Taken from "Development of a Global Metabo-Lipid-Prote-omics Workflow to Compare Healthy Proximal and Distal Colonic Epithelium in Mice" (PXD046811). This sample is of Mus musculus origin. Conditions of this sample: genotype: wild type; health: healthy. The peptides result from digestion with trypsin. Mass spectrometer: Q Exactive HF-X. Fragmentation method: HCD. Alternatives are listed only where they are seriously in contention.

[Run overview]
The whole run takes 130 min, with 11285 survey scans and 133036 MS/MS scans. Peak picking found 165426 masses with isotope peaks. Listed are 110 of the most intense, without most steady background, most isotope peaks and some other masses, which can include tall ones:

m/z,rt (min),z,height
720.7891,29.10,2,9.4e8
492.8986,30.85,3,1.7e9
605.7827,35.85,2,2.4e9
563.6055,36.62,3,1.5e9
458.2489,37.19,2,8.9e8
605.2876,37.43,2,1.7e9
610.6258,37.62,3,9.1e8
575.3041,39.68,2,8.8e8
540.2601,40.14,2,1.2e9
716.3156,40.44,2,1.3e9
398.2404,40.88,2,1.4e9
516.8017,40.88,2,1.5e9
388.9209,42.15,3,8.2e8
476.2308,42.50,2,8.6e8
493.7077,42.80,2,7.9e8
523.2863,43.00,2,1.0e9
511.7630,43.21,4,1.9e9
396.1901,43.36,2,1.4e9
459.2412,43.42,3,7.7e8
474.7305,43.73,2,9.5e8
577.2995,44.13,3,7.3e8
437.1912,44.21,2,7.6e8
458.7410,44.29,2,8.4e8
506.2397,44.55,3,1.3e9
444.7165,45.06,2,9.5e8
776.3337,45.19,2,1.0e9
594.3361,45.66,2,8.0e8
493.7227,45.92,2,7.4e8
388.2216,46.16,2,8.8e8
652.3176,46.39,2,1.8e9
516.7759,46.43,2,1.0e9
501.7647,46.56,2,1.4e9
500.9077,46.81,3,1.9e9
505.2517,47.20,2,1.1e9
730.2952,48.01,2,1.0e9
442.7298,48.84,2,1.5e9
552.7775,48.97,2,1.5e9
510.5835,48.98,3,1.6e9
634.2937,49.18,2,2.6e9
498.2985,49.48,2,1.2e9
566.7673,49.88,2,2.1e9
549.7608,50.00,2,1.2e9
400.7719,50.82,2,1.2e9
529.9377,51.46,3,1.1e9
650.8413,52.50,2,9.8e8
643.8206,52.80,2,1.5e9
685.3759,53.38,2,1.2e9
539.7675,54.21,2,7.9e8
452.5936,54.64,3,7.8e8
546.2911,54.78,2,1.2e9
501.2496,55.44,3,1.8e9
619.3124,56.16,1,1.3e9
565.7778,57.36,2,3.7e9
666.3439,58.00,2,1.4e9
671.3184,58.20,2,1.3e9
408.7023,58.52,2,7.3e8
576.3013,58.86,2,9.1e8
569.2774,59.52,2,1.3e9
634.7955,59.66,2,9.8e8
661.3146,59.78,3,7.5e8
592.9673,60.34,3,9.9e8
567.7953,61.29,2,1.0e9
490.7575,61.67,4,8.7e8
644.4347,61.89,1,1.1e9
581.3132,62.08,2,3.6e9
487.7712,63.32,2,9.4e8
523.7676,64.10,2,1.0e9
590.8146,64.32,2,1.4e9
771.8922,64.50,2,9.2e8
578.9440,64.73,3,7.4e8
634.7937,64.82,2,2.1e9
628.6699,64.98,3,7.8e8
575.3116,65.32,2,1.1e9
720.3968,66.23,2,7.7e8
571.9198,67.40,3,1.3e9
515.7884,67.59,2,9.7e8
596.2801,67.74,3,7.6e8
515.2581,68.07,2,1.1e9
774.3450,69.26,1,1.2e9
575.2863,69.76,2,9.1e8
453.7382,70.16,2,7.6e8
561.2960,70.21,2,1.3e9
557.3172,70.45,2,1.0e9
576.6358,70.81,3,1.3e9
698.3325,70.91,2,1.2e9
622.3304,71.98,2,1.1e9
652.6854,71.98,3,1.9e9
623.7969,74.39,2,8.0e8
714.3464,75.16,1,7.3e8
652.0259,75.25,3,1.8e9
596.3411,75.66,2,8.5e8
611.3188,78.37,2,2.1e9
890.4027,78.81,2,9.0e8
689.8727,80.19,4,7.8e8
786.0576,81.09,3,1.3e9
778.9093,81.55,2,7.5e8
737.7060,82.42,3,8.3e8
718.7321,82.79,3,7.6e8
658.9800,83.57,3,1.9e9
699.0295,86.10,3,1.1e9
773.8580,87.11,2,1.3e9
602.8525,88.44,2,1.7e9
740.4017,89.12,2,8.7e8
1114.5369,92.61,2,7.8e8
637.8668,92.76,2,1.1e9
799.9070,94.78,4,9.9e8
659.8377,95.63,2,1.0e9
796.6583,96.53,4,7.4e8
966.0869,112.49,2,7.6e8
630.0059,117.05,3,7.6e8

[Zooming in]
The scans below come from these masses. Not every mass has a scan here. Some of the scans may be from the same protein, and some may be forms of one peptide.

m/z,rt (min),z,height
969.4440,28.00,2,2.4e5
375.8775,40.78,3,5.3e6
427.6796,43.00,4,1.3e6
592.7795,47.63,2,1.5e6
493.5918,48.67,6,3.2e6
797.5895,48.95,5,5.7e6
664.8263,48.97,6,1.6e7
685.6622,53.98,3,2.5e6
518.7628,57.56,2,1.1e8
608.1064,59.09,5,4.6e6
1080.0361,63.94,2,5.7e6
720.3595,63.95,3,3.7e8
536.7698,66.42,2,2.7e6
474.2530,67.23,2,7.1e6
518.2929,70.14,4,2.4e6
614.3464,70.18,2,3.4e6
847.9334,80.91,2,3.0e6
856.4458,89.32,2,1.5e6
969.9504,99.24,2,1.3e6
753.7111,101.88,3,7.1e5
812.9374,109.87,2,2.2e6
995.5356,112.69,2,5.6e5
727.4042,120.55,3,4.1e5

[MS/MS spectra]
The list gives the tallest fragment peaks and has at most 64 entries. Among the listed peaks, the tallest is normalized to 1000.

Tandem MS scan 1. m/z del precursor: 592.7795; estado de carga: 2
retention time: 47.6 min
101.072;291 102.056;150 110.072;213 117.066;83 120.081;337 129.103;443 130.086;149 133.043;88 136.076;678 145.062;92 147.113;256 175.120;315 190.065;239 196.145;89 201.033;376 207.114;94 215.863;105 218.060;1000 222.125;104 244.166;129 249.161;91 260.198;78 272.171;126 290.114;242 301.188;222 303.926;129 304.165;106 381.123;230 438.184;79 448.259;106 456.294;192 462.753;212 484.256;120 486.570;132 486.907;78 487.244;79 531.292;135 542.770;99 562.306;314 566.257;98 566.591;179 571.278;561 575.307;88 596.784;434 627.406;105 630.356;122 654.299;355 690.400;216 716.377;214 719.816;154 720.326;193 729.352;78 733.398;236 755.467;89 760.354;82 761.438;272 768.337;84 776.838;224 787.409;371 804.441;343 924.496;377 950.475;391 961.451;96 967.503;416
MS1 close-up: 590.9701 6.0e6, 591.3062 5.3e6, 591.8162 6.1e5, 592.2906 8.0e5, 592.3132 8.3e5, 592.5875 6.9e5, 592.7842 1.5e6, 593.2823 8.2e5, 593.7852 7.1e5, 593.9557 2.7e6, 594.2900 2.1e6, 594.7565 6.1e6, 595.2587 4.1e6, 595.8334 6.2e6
Plausible peptides:
1) GC(+57.02)YAK(+43.01)NFGPK (confidence 90%)
Fragment annotation: 120.08: imm. F, 129.10: y1-H2O+, 130.09: y1-NH3+, 133.04: imm. C(cam), 136.08: imm. Y, 147.11: y1+, 190.07: a2+, 218.06: b2+, 244.17: y2+, 301.19: y3+, 381.12: b3+, 448.26: y4+, 484.26: y8++, 562.31: y5+, 716.38: y6-NH3+, 733.40: y6+, 787.41: y7-NH3+, 804.44: y7+, 950.48: y8-NH3+, 967.50: y8+

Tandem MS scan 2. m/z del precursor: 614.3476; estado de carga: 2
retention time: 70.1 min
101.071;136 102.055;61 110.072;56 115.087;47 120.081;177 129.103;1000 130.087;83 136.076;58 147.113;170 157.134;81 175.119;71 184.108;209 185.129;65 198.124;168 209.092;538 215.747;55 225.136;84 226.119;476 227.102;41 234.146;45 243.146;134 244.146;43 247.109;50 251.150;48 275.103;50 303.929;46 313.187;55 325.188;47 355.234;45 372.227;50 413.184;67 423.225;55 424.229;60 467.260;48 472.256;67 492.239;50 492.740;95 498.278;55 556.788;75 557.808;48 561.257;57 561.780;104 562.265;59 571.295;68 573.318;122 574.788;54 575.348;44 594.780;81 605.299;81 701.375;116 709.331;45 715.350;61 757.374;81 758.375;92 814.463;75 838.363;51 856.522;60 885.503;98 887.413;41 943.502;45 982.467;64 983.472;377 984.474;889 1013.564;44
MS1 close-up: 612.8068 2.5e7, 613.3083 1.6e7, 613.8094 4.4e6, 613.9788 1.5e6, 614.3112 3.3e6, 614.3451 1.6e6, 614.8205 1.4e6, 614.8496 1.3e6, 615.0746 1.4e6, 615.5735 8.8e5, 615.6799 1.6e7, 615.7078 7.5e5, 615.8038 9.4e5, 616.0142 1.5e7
Plausible peptides:
1) LTQALQGPLMR (confidence 90%)
Fragment annotation: 101.07: imm. Q, 175.12: y1+, 325.19: b3-H2O+, 557.81: y10++, 573.32: y5+, 701.38: y6+, 814.46: y7+, 885.50: y8+, 1013.56: y9+

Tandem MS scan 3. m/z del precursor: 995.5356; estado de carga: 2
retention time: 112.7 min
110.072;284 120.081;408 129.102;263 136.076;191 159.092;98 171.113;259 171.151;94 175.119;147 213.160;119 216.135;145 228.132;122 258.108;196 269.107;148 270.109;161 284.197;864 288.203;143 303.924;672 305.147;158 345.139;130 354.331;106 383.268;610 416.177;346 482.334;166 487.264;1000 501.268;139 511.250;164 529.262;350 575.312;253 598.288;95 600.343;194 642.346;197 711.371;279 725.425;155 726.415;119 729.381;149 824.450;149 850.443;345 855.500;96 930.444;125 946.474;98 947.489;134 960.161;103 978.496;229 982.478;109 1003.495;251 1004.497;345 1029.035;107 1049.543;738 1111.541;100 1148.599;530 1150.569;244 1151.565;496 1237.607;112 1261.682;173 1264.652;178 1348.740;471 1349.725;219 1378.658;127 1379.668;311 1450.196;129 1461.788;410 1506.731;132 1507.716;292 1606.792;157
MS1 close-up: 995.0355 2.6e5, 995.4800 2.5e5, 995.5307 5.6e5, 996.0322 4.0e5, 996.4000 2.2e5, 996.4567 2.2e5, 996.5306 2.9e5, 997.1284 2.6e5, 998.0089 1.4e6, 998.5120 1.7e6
Plausible peptides:
1) ASEQILSLVAQFQNNSKL (confidence 99%)
Fragment annotation: 120.08: imm. F, 270.11: b3-H2O+, 284.20: internal-LVA, 345.14: internal-SEQ, 416.18: b4+, 501.27: a5+, 511.25: b5-H2O+, 529.26: b5+, 575.31: y5+, 642.35: b6+, 711.37: b7-H2O+, 729.38: b7+, 824.45: b8-H2O+, 850.44: y7+, 978.50: y8+, 1049.54: y9+, 1148.60: y10+, 1261.68: y11+, 1348.74: y12+, 1461.79: y13+

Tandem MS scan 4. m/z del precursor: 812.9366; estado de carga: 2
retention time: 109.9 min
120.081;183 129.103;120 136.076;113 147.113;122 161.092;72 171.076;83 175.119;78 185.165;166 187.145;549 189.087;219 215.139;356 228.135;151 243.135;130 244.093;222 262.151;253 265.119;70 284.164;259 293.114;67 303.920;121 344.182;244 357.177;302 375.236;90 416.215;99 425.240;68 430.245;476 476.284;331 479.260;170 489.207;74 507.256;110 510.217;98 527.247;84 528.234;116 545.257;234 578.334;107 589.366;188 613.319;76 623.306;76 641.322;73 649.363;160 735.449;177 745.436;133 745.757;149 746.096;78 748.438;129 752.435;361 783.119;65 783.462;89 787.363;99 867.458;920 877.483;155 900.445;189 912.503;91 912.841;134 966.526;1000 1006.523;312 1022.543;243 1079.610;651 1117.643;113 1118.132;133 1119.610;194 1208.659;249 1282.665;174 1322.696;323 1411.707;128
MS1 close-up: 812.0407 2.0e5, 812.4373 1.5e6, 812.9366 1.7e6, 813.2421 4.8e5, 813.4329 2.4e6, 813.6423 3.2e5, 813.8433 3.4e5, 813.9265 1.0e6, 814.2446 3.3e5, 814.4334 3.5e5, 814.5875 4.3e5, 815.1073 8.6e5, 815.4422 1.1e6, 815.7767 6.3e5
Plausible peptides: none found

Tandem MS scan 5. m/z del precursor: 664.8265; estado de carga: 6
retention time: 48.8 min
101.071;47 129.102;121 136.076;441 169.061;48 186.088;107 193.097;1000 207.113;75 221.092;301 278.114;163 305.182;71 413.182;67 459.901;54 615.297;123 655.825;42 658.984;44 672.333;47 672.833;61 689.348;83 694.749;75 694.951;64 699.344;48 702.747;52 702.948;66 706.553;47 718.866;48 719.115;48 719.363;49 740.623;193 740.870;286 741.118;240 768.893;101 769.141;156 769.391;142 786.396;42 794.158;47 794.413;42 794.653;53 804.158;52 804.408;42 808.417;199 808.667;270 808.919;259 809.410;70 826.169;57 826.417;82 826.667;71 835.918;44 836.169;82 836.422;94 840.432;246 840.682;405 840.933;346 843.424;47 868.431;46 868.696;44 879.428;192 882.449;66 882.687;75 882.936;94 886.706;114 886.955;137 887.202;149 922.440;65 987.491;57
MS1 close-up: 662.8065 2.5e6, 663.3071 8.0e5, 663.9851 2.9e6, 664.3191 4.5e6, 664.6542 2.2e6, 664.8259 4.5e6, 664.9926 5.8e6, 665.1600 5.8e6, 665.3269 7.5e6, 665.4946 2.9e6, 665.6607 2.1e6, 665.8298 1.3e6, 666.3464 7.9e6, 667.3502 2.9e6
Plausible peptides:
1) GYGYGQGAGTLSTDKGESLGIKHEEAPGHRPTTNPN(+0.98)ASK (confidence 40%)
2) GYGYGQGAGTLSTDKGESLGIKHEEAPGHRPTTN(+0.98)PNASK (confidence 15%)
Fragment annotation under the best match: 101.07: imm. Q, 129.10: y1-H2O+, 136.08: imm. Y, 186.09: internal-GAG, 193.10: a2+, 221.09: b2+, 278.11: b3+, 305.18: y3+, 459.90: y13+++, 615.30: y17+++, 689.35: y13++, 843.42: y24+++, 922.44: y17++

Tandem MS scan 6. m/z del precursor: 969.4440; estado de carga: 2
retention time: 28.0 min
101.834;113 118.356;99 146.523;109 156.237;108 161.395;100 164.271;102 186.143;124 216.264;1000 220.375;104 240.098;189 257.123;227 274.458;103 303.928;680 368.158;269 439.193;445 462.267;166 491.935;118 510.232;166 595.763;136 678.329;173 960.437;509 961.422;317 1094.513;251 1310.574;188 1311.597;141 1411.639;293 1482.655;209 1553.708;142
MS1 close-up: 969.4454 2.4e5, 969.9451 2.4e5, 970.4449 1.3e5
Plausible peptides:
1) QQQAATSESSNQSETSVR (confidence 90%)
Fragment annotation: 240.10: b2-NH3+, 257.12: b2+, 368.16: b3-NH3+, 439.19: b4-NH3+, 462.27: y4+, 510.23: b5-NH3+, 678.33: y6+, 960.44: parent-H2O++, 1094.51: y10+, 1310.57: y12+, 1411.64: y13+, 1482.66: y14+, 1553.71: y15+

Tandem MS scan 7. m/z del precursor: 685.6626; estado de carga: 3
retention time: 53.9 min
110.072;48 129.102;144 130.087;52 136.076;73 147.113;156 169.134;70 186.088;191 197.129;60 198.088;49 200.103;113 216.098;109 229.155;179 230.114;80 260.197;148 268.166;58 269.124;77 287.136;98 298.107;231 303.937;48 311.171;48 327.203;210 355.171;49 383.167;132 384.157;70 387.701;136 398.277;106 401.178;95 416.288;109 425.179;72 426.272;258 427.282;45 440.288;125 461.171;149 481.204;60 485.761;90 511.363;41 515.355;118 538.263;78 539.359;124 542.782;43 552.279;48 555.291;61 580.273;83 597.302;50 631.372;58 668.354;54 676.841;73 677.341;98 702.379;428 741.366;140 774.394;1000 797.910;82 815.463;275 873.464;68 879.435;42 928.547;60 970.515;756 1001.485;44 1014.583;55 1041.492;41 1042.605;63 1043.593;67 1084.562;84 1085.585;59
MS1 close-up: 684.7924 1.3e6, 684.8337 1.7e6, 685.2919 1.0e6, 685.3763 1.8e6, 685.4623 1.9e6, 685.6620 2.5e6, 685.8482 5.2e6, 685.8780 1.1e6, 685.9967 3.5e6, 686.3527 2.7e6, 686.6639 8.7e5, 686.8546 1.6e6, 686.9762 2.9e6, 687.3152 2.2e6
Plausible peptides:
1) KNLDSTTVAVHGEEIYC(+47.98)K (confidence 35%)
Fragment annotation: 110.07: imm. H, 129.10: y1-H2O+, 130.09: y1-NH3+, 136.08: imm. Y, 147.11: y1+, 298.11: y2+, 461.17: y3+, 676.84: b13++, 677.34: b13++ isotope, 741.37: b14++, 797.91: b15++, 879.44: b16++

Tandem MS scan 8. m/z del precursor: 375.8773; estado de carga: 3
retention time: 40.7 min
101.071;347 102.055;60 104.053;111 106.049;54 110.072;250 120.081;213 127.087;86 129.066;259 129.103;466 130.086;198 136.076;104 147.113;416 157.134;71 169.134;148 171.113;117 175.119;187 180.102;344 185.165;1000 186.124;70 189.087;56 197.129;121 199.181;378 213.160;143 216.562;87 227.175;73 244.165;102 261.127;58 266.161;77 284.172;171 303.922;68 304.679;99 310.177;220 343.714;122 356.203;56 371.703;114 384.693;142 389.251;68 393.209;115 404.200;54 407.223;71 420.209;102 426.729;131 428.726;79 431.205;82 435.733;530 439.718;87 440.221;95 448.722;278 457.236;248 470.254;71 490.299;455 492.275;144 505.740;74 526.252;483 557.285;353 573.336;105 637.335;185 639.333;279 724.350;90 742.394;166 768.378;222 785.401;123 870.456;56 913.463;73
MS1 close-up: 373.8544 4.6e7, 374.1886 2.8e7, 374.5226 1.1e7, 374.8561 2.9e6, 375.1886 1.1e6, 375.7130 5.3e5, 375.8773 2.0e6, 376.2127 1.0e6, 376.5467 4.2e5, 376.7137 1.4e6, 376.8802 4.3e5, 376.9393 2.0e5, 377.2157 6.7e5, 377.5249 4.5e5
Plausible peptides:
1) (+43.01)-VIGAGKSWHK (confidence 65%)
2) VIGAGK(+43.01)SWHK (confidence 25%)
Fragment annotation under the best match: 110.07: imm. H, 129.10: y1-H2O+, 130.09: y1-NH3+, 147.11: y1+, 266.16: y2-H2O+, 284.17: y2+, 371.70: y6++, 407.22: y7++, 426.73: y8-H2O++, 435.73: y8++, 470.25: y3+, 492.28: y9++, 557.29: y4+, 742.39: y6+, 870.46: y8+

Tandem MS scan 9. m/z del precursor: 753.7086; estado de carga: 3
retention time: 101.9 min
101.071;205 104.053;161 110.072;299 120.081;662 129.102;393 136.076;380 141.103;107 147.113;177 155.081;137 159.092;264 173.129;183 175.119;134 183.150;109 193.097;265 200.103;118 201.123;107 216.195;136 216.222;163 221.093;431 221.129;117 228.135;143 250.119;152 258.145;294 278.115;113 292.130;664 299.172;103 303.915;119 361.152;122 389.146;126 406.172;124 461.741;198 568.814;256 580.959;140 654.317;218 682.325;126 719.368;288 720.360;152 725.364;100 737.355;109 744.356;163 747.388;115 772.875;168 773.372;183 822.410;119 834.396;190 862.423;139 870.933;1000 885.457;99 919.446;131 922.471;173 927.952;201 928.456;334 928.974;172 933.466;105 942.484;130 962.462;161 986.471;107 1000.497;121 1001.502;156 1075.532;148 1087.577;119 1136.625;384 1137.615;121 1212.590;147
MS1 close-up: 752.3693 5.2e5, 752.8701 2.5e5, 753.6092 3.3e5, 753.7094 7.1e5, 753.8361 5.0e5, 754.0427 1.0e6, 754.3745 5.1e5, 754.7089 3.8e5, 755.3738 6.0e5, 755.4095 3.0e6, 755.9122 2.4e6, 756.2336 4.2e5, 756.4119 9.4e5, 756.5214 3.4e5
Plausible peptides:
1) GYALNPVANFHLQN(+0.98)GAVMWR (confidence 95%)
Fragment annotation: 101.07: imm. Q, 104.05: imm. M, 110.07: imm. H, 120.08: imm. F, 136.08: imm. Y, 159.09: imm. W, 175.12: y1+, 193.10: a2+, 221.09: b2+, 228.14: internal-LN, 292.13: b3+, 299.17: internal-ALN, 719.37: y6+, 737.36: y12++, 772.88: y13++, 773.37: y13++ isotope, 822.41: y14++, 834.40: y7+, 862.42: y15-NH3++, 870.93: y15++, 919.45: y16-NH3++, 927.95: y16++, 928.46: y16++ isotope, 962.46: y8+, 1075.53: y9+, 1212.59: y10+

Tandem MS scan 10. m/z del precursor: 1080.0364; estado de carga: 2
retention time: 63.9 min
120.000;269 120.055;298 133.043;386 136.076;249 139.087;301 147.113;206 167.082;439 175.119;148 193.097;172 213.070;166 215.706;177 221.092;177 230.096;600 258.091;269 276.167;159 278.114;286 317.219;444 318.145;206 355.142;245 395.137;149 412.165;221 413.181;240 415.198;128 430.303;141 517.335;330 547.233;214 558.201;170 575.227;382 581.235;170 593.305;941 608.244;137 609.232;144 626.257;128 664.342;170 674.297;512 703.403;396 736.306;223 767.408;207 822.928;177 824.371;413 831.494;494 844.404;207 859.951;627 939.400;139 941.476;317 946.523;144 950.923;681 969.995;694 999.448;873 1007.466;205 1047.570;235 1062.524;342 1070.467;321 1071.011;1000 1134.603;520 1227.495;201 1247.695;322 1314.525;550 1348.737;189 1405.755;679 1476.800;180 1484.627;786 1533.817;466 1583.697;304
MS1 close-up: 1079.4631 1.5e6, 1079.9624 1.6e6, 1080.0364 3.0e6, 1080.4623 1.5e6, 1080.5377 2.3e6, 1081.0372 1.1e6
Plausible peptides:
1) GYGYGQGAGTLSTDKGESLGIK (confidence 99%)
Fragment annotation: 136.08: imm. Y, 147.11: y1+, 193.10: a2+, 221.09: b2+, 278.11: b3+, 317.22: y3+, 430.30: y4+, 517.34: y5+, 608.24: b6-H2O+, 609.23: b6-NH3+, 626.26: b6+, 703.40: y7+, 736.31: b8-H2O+, 767.41: y16++, 822.93: y17-NH3++, 831.49: y8+, 859.95: y18++, 941.48: y19++, 946.52: y9+, 970.00: y20++, 1007.47: b11-H2O+, 1047.57: y10+, 1134.60: y11+, 1247.70: y12+, 1348.74: y13+, 1405.76: y14+, 1476.80: y15+, 1533.82: y16+
Looks chimeric with: C(+57.02)PPGYVGLSC(+57.02)QDC(+57.02)APGYTR/2 at m/z 1079.46, with 175.12: y1+, 258.09: b2+, 276.17: y2+, 355.14: b3+, 412.17: b4+, 575.23: b5+, 593.31: y5+, 664.34: y6+, 674.30: b6+, 824.37: y7+, 844.40: b8+, 939.40: y8+, 1227.50: y10+, 1314.53: y11+, 1484.63: y13+, 1583.70: y14+

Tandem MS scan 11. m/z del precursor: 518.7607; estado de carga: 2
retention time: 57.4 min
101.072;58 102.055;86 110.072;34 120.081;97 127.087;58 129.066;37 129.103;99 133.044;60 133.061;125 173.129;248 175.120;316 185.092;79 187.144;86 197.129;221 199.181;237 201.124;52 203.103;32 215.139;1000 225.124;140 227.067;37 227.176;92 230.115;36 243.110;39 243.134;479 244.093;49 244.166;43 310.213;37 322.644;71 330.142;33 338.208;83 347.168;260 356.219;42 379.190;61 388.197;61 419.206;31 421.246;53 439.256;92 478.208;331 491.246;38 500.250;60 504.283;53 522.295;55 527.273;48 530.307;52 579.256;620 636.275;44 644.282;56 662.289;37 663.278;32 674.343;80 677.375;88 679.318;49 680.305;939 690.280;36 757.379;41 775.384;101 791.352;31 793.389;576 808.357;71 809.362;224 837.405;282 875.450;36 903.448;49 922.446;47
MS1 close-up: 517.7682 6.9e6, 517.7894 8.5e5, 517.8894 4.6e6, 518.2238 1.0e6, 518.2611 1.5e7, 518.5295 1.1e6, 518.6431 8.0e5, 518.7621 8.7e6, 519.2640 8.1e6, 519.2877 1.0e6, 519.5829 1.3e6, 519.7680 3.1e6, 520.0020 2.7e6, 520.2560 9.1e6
Plausible peptides:
1) ELLTTMGDR isolated at M+1 (confidence 90%)
2) LSRFENDR (confidence 5%)
Fragment annotation under the best match: 102.06: a1+, 175.12: y1+, 185.09: internal-TT-H2O, 199.18: internal-LL-CO, 203.10: internal-TT, 215.14: a2+, 225.12: b2-H2O+, 227.18: internal-LL, 243.13: b2+, 330.14: y3-NH3+, 338.21: b3-H2O+, 347.17: y3+, 356.22: b3+, 388.20: y7-H2O++, 439.26: b4-H2O+, 478.21: y4+, 579.26: y5+, 662.29: y6-H2O+, 663.28: y6-NH3+, 680.31: y6+, 775.38: y7-H2O+, 793.39: y7+

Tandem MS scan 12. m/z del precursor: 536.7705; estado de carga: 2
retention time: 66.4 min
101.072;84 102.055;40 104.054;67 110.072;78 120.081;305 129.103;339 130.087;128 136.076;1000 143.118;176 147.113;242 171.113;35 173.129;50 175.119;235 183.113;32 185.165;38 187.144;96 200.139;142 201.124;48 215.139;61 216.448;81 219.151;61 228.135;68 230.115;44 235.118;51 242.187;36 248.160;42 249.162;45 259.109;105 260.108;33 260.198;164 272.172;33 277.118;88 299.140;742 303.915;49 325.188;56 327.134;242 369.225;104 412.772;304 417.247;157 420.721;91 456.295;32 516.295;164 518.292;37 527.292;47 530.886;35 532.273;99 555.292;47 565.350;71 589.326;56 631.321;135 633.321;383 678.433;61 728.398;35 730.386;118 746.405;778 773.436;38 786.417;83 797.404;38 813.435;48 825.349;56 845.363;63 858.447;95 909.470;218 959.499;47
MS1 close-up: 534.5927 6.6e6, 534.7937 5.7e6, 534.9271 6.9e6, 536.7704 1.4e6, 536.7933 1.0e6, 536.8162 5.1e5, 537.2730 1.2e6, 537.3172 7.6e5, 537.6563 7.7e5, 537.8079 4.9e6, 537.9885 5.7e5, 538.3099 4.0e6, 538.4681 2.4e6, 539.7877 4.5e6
Plausible peptides:
1) YYLTDIER (confidence 99%)
Fragment annotation: 102.06: imm. E, 136.08: imm. Y, 175.12: y1+, 187.14: internal-LT-CO, 215.14: internal-LT, 299.14: a2+, 327.13: b2+, 417.25: y3+, 532.27: y4+, 633.32: y5+, 728.40: y6-H2O+, 746.41: y6+, 909.47: y7+

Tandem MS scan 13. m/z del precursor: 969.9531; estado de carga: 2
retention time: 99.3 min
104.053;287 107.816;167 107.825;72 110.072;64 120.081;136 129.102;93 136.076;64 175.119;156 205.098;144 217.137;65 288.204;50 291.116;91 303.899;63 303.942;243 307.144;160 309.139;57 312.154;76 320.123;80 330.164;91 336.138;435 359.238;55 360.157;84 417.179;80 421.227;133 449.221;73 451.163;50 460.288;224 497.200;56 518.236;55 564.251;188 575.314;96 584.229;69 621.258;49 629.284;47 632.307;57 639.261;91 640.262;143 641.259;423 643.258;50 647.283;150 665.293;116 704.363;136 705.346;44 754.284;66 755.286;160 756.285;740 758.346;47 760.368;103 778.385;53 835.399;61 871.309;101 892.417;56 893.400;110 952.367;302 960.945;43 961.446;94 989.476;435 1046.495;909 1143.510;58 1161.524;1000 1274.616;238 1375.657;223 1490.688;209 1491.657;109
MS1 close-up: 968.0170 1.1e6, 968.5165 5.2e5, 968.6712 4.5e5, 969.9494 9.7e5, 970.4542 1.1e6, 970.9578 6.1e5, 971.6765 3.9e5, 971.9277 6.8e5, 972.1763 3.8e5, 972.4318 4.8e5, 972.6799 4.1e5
Plausible peptides:
1) FGMLDTIDGPGMEDTALR (confidence 99%)
Fragment annotation: 104.05: imm. M, 120.08: imm. F, 175.12: y1+, 205.10: b2+, 288.20: y2+, 336.14: b3+, 359.24: y3+, 360.16: internal-MLD, 417.18: internal-GMLD, 421.23: a4+, 449.22: b4+, 460.29: y4+, 564.25: b5+, 575.31: y5+, 647.28: b6-H2O+, 665.29: b6+, 704.36: y6+, 760.37: b7-H2O+, 778.39: b7+, 835.40: y7+, 892.42: y8+, 893.40: b8+, 960.95: parent-H2O++, 961.45: parent-NH3++, 989.48: y9+, 1046.50: y10+, 1143.51: y11-H2O+, 1161.52: y11+, 1274.62: y12+, 1375.66: y13+, 1490.69: y14+

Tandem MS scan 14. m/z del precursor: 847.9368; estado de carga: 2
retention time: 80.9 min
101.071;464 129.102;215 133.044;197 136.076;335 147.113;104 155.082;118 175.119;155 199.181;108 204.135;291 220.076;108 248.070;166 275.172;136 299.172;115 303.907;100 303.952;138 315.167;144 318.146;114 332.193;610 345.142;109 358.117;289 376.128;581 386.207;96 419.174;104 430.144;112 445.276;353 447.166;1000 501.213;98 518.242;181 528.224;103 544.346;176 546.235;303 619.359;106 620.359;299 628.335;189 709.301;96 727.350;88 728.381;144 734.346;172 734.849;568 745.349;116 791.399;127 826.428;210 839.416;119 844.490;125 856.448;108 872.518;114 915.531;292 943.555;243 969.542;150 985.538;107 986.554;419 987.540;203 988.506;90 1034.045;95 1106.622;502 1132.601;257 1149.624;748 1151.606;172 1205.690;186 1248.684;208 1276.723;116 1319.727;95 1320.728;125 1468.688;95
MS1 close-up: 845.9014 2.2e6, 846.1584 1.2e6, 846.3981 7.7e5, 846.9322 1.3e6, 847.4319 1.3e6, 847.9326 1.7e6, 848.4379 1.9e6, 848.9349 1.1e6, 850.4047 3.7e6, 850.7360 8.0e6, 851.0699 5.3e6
Plausible peptides:
1) C(+57.02)SQAVYAAEK(+43.01)VIGAGK (confidence 90%)
Fragment annotation: 101.07: imm. Q, 129.10: y1-H2O+, 133.04: a1+, 136.08: imm. Y, 147.11: y1+, 204.14: y2+, 220.08: a2+, 248.07: b2+, 275.17: y3+, 299.17: internal-QAV, 315.17: y4-NH3+, 332.19: y4+, 358.12: b3-H2O+, 376.13: b3+, 419.17: a4+, 430.14: b4-NH3+, 445.28: y5+, 447.17: b4+, 518.24: a5+, 528.22: b5-H2O+, 544.35: y6+, 546.24: b5+, 709.30: b6+, 839.42: parent-NH3++, 844.49: y8+, 915.53: y9+, 969.54: y10-NH3+, 986.55: y10+, 1132.60: y11-NH3+, 1149.62: y11+, 1248.68: y12+, 1319.73: y13+, 1320.73: y13+ isotope

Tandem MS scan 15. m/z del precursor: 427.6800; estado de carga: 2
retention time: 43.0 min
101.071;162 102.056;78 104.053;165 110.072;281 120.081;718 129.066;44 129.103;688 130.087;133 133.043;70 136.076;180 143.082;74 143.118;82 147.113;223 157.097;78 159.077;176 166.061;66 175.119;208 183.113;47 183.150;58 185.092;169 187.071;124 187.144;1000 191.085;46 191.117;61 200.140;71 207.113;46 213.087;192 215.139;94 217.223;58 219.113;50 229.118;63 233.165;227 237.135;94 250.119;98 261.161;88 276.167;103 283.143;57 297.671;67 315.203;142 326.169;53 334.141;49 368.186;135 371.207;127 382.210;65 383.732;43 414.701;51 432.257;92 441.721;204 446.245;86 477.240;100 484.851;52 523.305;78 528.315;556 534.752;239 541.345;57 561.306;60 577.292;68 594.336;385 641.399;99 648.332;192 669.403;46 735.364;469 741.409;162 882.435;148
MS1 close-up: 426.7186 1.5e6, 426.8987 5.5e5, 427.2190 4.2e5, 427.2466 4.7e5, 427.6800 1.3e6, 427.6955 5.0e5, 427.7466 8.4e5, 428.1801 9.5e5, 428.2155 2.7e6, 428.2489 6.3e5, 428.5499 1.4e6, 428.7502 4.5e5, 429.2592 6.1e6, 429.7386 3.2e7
Plausible peptides: unassigned

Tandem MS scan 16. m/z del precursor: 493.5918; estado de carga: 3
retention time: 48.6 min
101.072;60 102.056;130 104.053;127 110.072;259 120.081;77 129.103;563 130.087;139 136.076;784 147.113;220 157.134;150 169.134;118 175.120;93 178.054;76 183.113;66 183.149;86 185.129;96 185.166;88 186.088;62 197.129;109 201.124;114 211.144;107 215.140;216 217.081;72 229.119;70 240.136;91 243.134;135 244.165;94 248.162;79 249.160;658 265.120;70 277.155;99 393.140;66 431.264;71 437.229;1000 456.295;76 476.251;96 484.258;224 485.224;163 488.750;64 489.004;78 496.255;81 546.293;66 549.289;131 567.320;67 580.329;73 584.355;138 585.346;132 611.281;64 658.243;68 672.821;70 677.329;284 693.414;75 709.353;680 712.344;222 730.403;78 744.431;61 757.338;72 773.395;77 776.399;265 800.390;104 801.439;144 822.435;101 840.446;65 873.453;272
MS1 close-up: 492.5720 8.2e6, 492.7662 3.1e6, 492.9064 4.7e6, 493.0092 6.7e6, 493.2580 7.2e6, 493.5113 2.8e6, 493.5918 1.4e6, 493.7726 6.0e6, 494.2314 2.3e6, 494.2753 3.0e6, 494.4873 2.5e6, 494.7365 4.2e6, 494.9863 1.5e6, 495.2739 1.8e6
Plausible peptides: no reliable match

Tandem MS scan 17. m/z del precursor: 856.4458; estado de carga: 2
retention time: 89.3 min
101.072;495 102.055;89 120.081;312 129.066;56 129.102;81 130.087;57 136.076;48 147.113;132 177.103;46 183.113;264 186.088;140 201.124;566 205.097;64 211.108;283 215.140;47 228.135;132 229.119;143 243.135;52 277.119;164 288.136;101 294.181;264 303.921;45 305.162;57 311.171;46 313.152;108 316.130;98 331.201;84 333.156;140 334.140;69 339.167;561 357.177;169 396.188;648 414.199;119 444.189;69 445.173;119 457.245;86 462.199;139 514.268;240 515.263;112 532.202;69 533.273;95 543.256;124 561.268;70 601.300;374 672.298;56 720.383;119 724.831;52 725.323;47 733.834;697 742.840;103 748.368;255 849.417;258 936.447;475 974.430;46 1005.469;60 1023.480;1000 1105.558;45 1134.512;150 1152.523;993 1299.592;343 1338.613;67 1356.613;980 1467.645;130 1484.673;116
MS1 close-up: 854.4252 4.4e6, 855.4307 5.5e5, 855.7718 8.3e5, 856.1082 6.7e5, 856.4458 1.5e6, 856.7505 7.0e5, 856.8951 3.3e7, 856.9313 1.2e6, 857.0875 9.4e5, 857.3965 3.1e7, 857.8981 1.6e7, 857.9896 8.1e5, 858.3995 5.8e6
Plausible peptides:
1) GAVWTVDEFEFRKK (confidence 90%)
Fragment annotation: 101.07: a2+, 102.06: imm. E, 120.08: imm. F, 129.07: b2+, 129.10: y1-H2O+, 130.09: y1-NH3+, 147.11: y1+, 228.14: b3+, 515.26: b5+, 1005.47: b9+, 1134.51: b10+
Looks chimeric with: EVQGFESSTFSGYFK/2 at m/z 856.90, with 229.12: b2+, 294.18: y2+, 357.18: b3+, 414.20: b4+, 457.25: y3+, 514.27: y4+, 561.27: b5+, 601.30: y5+, 748.37: y6+, 849.42: y7+, 936.45: y8+, 1023.48: y9+, 1152.52: y10+, 1299.59: y11+, 1356.61: y12+, 1484.67: y13+

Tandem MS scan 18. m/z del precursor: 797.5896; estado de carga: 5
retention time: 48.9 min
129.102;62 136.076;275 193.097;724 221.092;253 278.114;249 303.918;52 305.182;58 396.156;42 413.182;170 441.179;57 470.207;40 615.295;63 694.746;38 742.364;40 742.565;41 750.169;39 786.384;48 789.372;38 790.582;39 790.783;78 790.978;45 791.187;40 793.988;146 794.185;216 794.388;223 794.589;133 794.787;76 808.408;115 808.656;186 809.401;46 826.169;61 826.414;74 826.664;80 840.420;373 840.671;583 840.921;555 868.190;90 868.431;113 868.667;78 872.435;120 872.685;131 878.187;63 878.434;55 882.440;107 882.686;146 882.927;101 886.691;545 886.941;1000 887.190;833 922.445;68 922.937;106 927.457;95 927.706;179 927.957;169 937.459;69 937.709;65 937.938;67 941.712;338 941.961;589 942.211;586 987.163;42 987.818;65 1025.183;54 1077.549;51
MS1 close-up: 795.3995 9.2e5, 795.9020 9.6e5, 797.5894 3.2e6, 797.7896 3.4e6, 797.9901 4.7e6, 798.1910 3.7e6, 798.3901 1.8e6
Plausible peptides:
1) GYGYGQGAGTLSTDKGESLGIKHEEAPGHRPTTNPN(+0.98)ASK (confidence 25%)
2) GYGYGQGAGTLSTDKGESLGIKHEEAPGHRPTTN(+0.98)PNASK (confidence 10%)
Fragment annotation under the best match: 129.10: y1-H2O+, 136.08: imm. Y, 193.10: a2+, 221.09: b2+, 278.11: b3+, 305.18: y3+, 413.18: a4+, 441.18: b4+, 615.30: y17+++, 793.99: parent-H2O^5, 794.19: parent-NH3^5, 794.39: parent-NH3^5 isotope, 794.59: parent-NH3^5 2nd isotope, 794.79: parent-NH3^5 3rd isotope, 922.45: y17++, 987.16: y28+++, 1077.55: y31+++

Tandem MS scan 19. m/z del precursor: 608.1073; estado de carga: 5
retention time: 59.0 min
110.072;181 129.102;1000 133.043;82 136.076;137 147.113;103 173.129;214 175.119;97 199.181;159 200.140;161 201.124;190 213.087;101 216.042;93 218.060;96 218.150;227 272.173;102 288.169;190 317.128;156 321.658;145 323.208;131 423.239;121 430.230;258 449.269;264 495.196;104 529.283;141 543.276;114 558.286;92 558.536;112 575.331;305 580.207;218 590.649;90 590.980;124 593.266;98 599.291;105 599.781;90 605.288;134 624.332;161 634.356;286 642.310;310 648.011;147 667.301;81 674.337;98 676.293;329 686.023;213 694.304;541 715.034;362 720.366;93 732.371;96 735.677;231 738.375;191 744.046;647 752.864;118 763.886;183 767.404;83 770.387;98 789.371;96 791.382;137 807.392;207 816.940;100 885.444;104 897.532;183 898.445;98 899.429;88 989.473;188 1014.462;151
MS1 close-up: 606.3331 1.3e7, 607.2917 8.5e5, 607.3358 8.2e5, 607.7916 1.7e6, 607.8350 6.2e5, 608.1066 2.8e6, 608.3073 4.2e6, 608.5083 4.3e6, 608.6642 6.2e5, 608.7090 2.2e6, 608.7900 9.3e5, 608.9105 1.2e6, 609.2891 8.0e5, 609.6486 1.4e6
Plausible peptides:
1) KYEDGTISSNATHVEHPLC(+57.02)PPKPGFVR (confidence 99%)
Fragment annotation: 110.07: imm. H, 133.04: imm. C(cam), 136.08: imm. Y, 173.13: internal-IS-CO, 175.12: y1+, 201.12: internal-IS, 288.17: y5++, 323.21: internal-PPK, 423.24: y11+++, 449.27: y8++, 529.28: y9++, 575.33: y5+, 590.65: y15+++, 590.98: y15+++ isotope, 624.33: y16+++, 634.36: y11++, 648.01: y17+++, 676.29: b6-H2O+, 686.02: y18+++, 694.30: b6+, 715.03: y19+++, 744.05: y20+++, 767.40: y13++, 807.39: b7+, 816.94: y14++, 897.53: y8+

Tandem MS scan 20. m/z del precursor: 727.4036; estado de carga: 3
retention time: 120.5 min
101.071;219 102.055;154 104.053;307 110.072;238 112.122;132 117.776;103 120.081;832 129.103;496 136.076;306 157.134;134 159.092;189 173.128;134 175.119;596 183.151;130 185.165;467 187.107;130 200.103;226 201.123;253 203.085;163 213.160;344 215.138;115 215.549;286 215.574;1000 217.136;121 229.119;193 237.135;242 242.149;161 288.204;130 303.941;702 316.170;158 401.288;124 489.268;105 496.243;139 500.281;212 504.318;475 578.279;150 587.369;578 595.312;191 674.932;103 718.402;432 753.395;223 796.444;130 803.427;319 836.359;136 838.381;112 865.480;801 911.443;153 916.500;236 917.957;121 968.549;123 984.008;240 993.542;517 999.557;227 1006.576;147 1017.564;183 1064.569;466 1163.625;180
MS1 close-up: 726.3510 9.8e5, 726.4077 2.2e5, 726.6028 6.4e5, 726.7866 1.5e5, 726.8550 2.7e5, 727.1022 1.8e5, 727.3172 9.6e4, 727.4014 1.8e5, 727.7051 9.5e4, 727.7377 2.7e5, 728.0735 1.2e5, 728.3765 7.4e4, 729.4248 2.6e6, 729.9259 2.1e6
Plausible peptides:
1) KYLVPSDITVAQFMWIIR (confidence 99%)
Fragment annotation: 101.07: imm. Q, 104.05: imm. M, 120.08: imm. F, 136.08: imm. Y, 159.09: imm. W, 173.13: internal-TV-CO, 175.12: y1+, 185.17: internal-LV-CO, 200.10: internal-AQ, 201.12: internal-TV, 213.16: internal-LV, 215.14: internal-IT, 229.12: internal-DI, 288.20: y2+, 401.29: y3+, 500.28: b9-H2O++, 504.32: b4+, 578.28: internal-FMWI, 587.37: y4+, 718.40: y5+, 803.43: b7+, 865.48: y6+, 916.50: b8+, 993.54: y7+, 999.56: b9-H2O+, 1017.56: b9+, 1064.57: y8+, 1163.63: y9+

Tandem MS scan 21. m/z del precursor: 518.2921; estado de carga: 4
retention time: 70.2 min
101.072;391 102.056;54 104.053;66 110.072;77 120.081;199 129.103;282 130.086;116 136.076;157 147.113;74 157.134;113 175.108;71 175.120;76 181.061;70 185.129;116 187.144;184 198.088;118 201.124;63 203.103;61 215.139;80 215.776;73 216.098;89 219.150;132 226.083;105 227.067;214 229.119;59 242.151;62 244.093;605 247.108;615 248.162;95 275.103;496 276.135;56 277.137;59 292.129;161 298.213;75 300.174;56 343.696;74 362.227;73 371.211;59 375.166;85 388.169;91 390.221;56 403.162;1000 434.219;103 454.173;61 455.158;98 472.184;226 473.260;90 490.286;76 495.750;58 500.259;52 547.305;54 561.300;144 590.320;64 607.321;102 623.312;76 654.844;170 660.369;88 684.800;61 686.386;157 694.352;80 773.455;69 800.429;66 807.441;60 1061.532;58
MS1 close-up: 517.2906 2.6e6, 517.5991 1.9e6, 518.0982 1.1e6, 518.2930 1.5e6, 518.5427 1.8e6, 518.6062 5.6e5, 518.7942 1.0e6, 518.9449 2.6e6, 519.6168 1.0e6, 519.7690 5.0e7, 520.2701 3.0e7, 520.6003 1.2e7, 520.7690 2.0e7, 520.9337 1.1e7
Plausible peptides:
1) TTIEEDKIVLKNPDLSVR (confidence 60%)
Fragment annotation: 102.06: imm. E, 175.11: a2+, 175.12: y1+, 203.10: b2+, 343.70: y6++, 686.39: y6+, 800.43: y7+

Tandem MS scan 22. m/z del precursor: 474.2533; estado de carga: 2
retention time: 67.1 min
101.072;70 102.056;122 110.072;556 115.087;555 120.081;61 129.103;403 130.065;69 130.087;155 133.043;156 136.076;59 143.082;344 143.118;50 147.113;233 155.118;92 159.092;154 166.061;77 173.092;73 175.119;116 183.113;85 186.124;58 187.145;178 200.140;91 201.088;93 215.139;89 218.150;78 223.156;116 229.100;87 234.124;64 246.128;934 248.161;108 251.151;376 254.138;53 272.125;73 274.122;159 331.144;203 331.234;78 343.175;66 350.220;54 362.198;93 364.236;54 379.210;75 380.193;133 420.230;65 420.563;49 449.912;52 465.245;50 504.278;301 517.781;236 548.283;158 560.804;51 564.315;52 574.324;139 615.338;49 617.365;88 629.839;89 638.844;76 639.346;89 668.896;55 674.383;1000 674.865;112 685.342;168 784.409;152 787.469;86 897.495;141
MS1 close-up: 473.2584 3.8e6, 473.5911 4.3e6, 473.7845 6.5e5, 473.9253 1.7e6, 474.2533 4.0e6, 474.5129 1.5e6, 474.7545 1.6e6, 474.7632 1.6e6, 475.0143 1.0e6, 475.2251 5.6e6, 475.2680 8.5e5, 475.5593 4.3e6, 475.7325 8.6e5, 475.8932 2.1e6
Plausible peptides:
1) C(+57.02)LGISLER (confidence 99%)
Fragment annotation: 102.06: imm. E, 133.04: a1+, 175.12: y1+, 246.13: a2+, 274.12: b2+, 331.14: b3+, 465.25: parent-H2O++, 504.28: y4+, 617.37: y5+, 674.38: y6+, 787.47: y7+

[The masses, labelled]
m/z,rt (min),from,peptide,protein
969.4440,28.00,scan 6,QQQAATSESSNQSETSVR,Huwe1
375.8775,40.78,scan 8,(+43.01)-VIGAGKSWHK (site uncertain),Csrp1
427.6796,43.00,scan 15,not assigned,-
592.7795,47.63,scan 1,GC(+57.02)YAK(+43.01)NFGPK,Csrp1 (or a close relative)
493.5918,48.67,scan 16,not assigned,-
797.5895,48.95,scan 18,GYGYGQGAGTLSTDKGESLGIKHEEAPGHRPTTNPN(+0.98)ASK (only a guess),"Csrp1, if the peptide is right"
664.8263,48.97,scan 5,GYGYGQGAGTLSTDKGESLGIKHEEAPGHRPTTNPN(+0.98)ASK (only a guess),"Csrp1, if the peptide is right"
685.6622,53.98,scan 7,KNLDSTTVAVHGEEIYC(+47.98)K (only a guess),"Csrp1, if the peptide is right"
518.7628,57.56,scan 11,ELLTTMGDR isolated at M+1,Myl9 (or a close relative)
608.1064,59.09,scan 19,KYEDGTISSNATHVEHPLC(+57.02)PPKPGFVR,Stard5
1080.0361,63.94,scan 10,GYGYGQGAGTLSTDKGESLGIK,Csrp1
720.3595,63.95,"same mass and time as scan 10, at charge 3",GYGYGQGAGTLSTDKGESLGIK,Csrp1
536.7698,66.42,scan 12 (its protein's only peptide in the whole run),YYLTDIER,Gna14 (rests on one peptide)
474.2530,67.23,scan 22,C(+57.02)LGISLER,Galk2
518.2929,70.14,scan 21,TTIEEDKIVLKNPDLSVR (uncertain),"Setd3, if the peptide is right"
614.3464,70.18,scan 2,LTQALQGPLMR,Mlycd
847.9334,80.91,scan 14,C(+57.02)SQAVYAAEK(+43.01)VIGAGK,Csrp1
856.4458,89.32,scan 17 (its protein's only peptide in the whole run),GAVWTVDEFEFRKK,Foxp3 (rests on one peptide)
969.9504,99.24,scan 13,FGMLDTIDGPGMEDTALR,Mprip
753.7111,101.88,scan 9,GYALNPVANFHLQN(+0.98)GAVMWR,Mlycd
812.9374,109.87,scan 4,not assigned,-
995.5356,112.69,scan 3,ASEQILSLVAQFQNNSKL,Mlycd
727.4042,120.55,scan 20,KYLVPSDITVAQFMWIIR,Gabarapl2

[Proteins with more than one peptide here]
- Scans 1, 8, 10 and 14: 4 peptides of Cysteine and glycine-rich protein 1 (Csrp1, P97315). These scans cover residues 70-91, 122-141 and 169-178 of its 193 residues. 1 of the peptides could also come from a close relative. Scans 5, 7 and 18 may belong here too.
- Scans 2, 3 and 9: 3 peptides of Malonyl-CoA decarboxylase, mitochondrial (Mlycd, Q99J39). These scans cover residues 389-399, 412-431 and 475-492 of its 492 residues.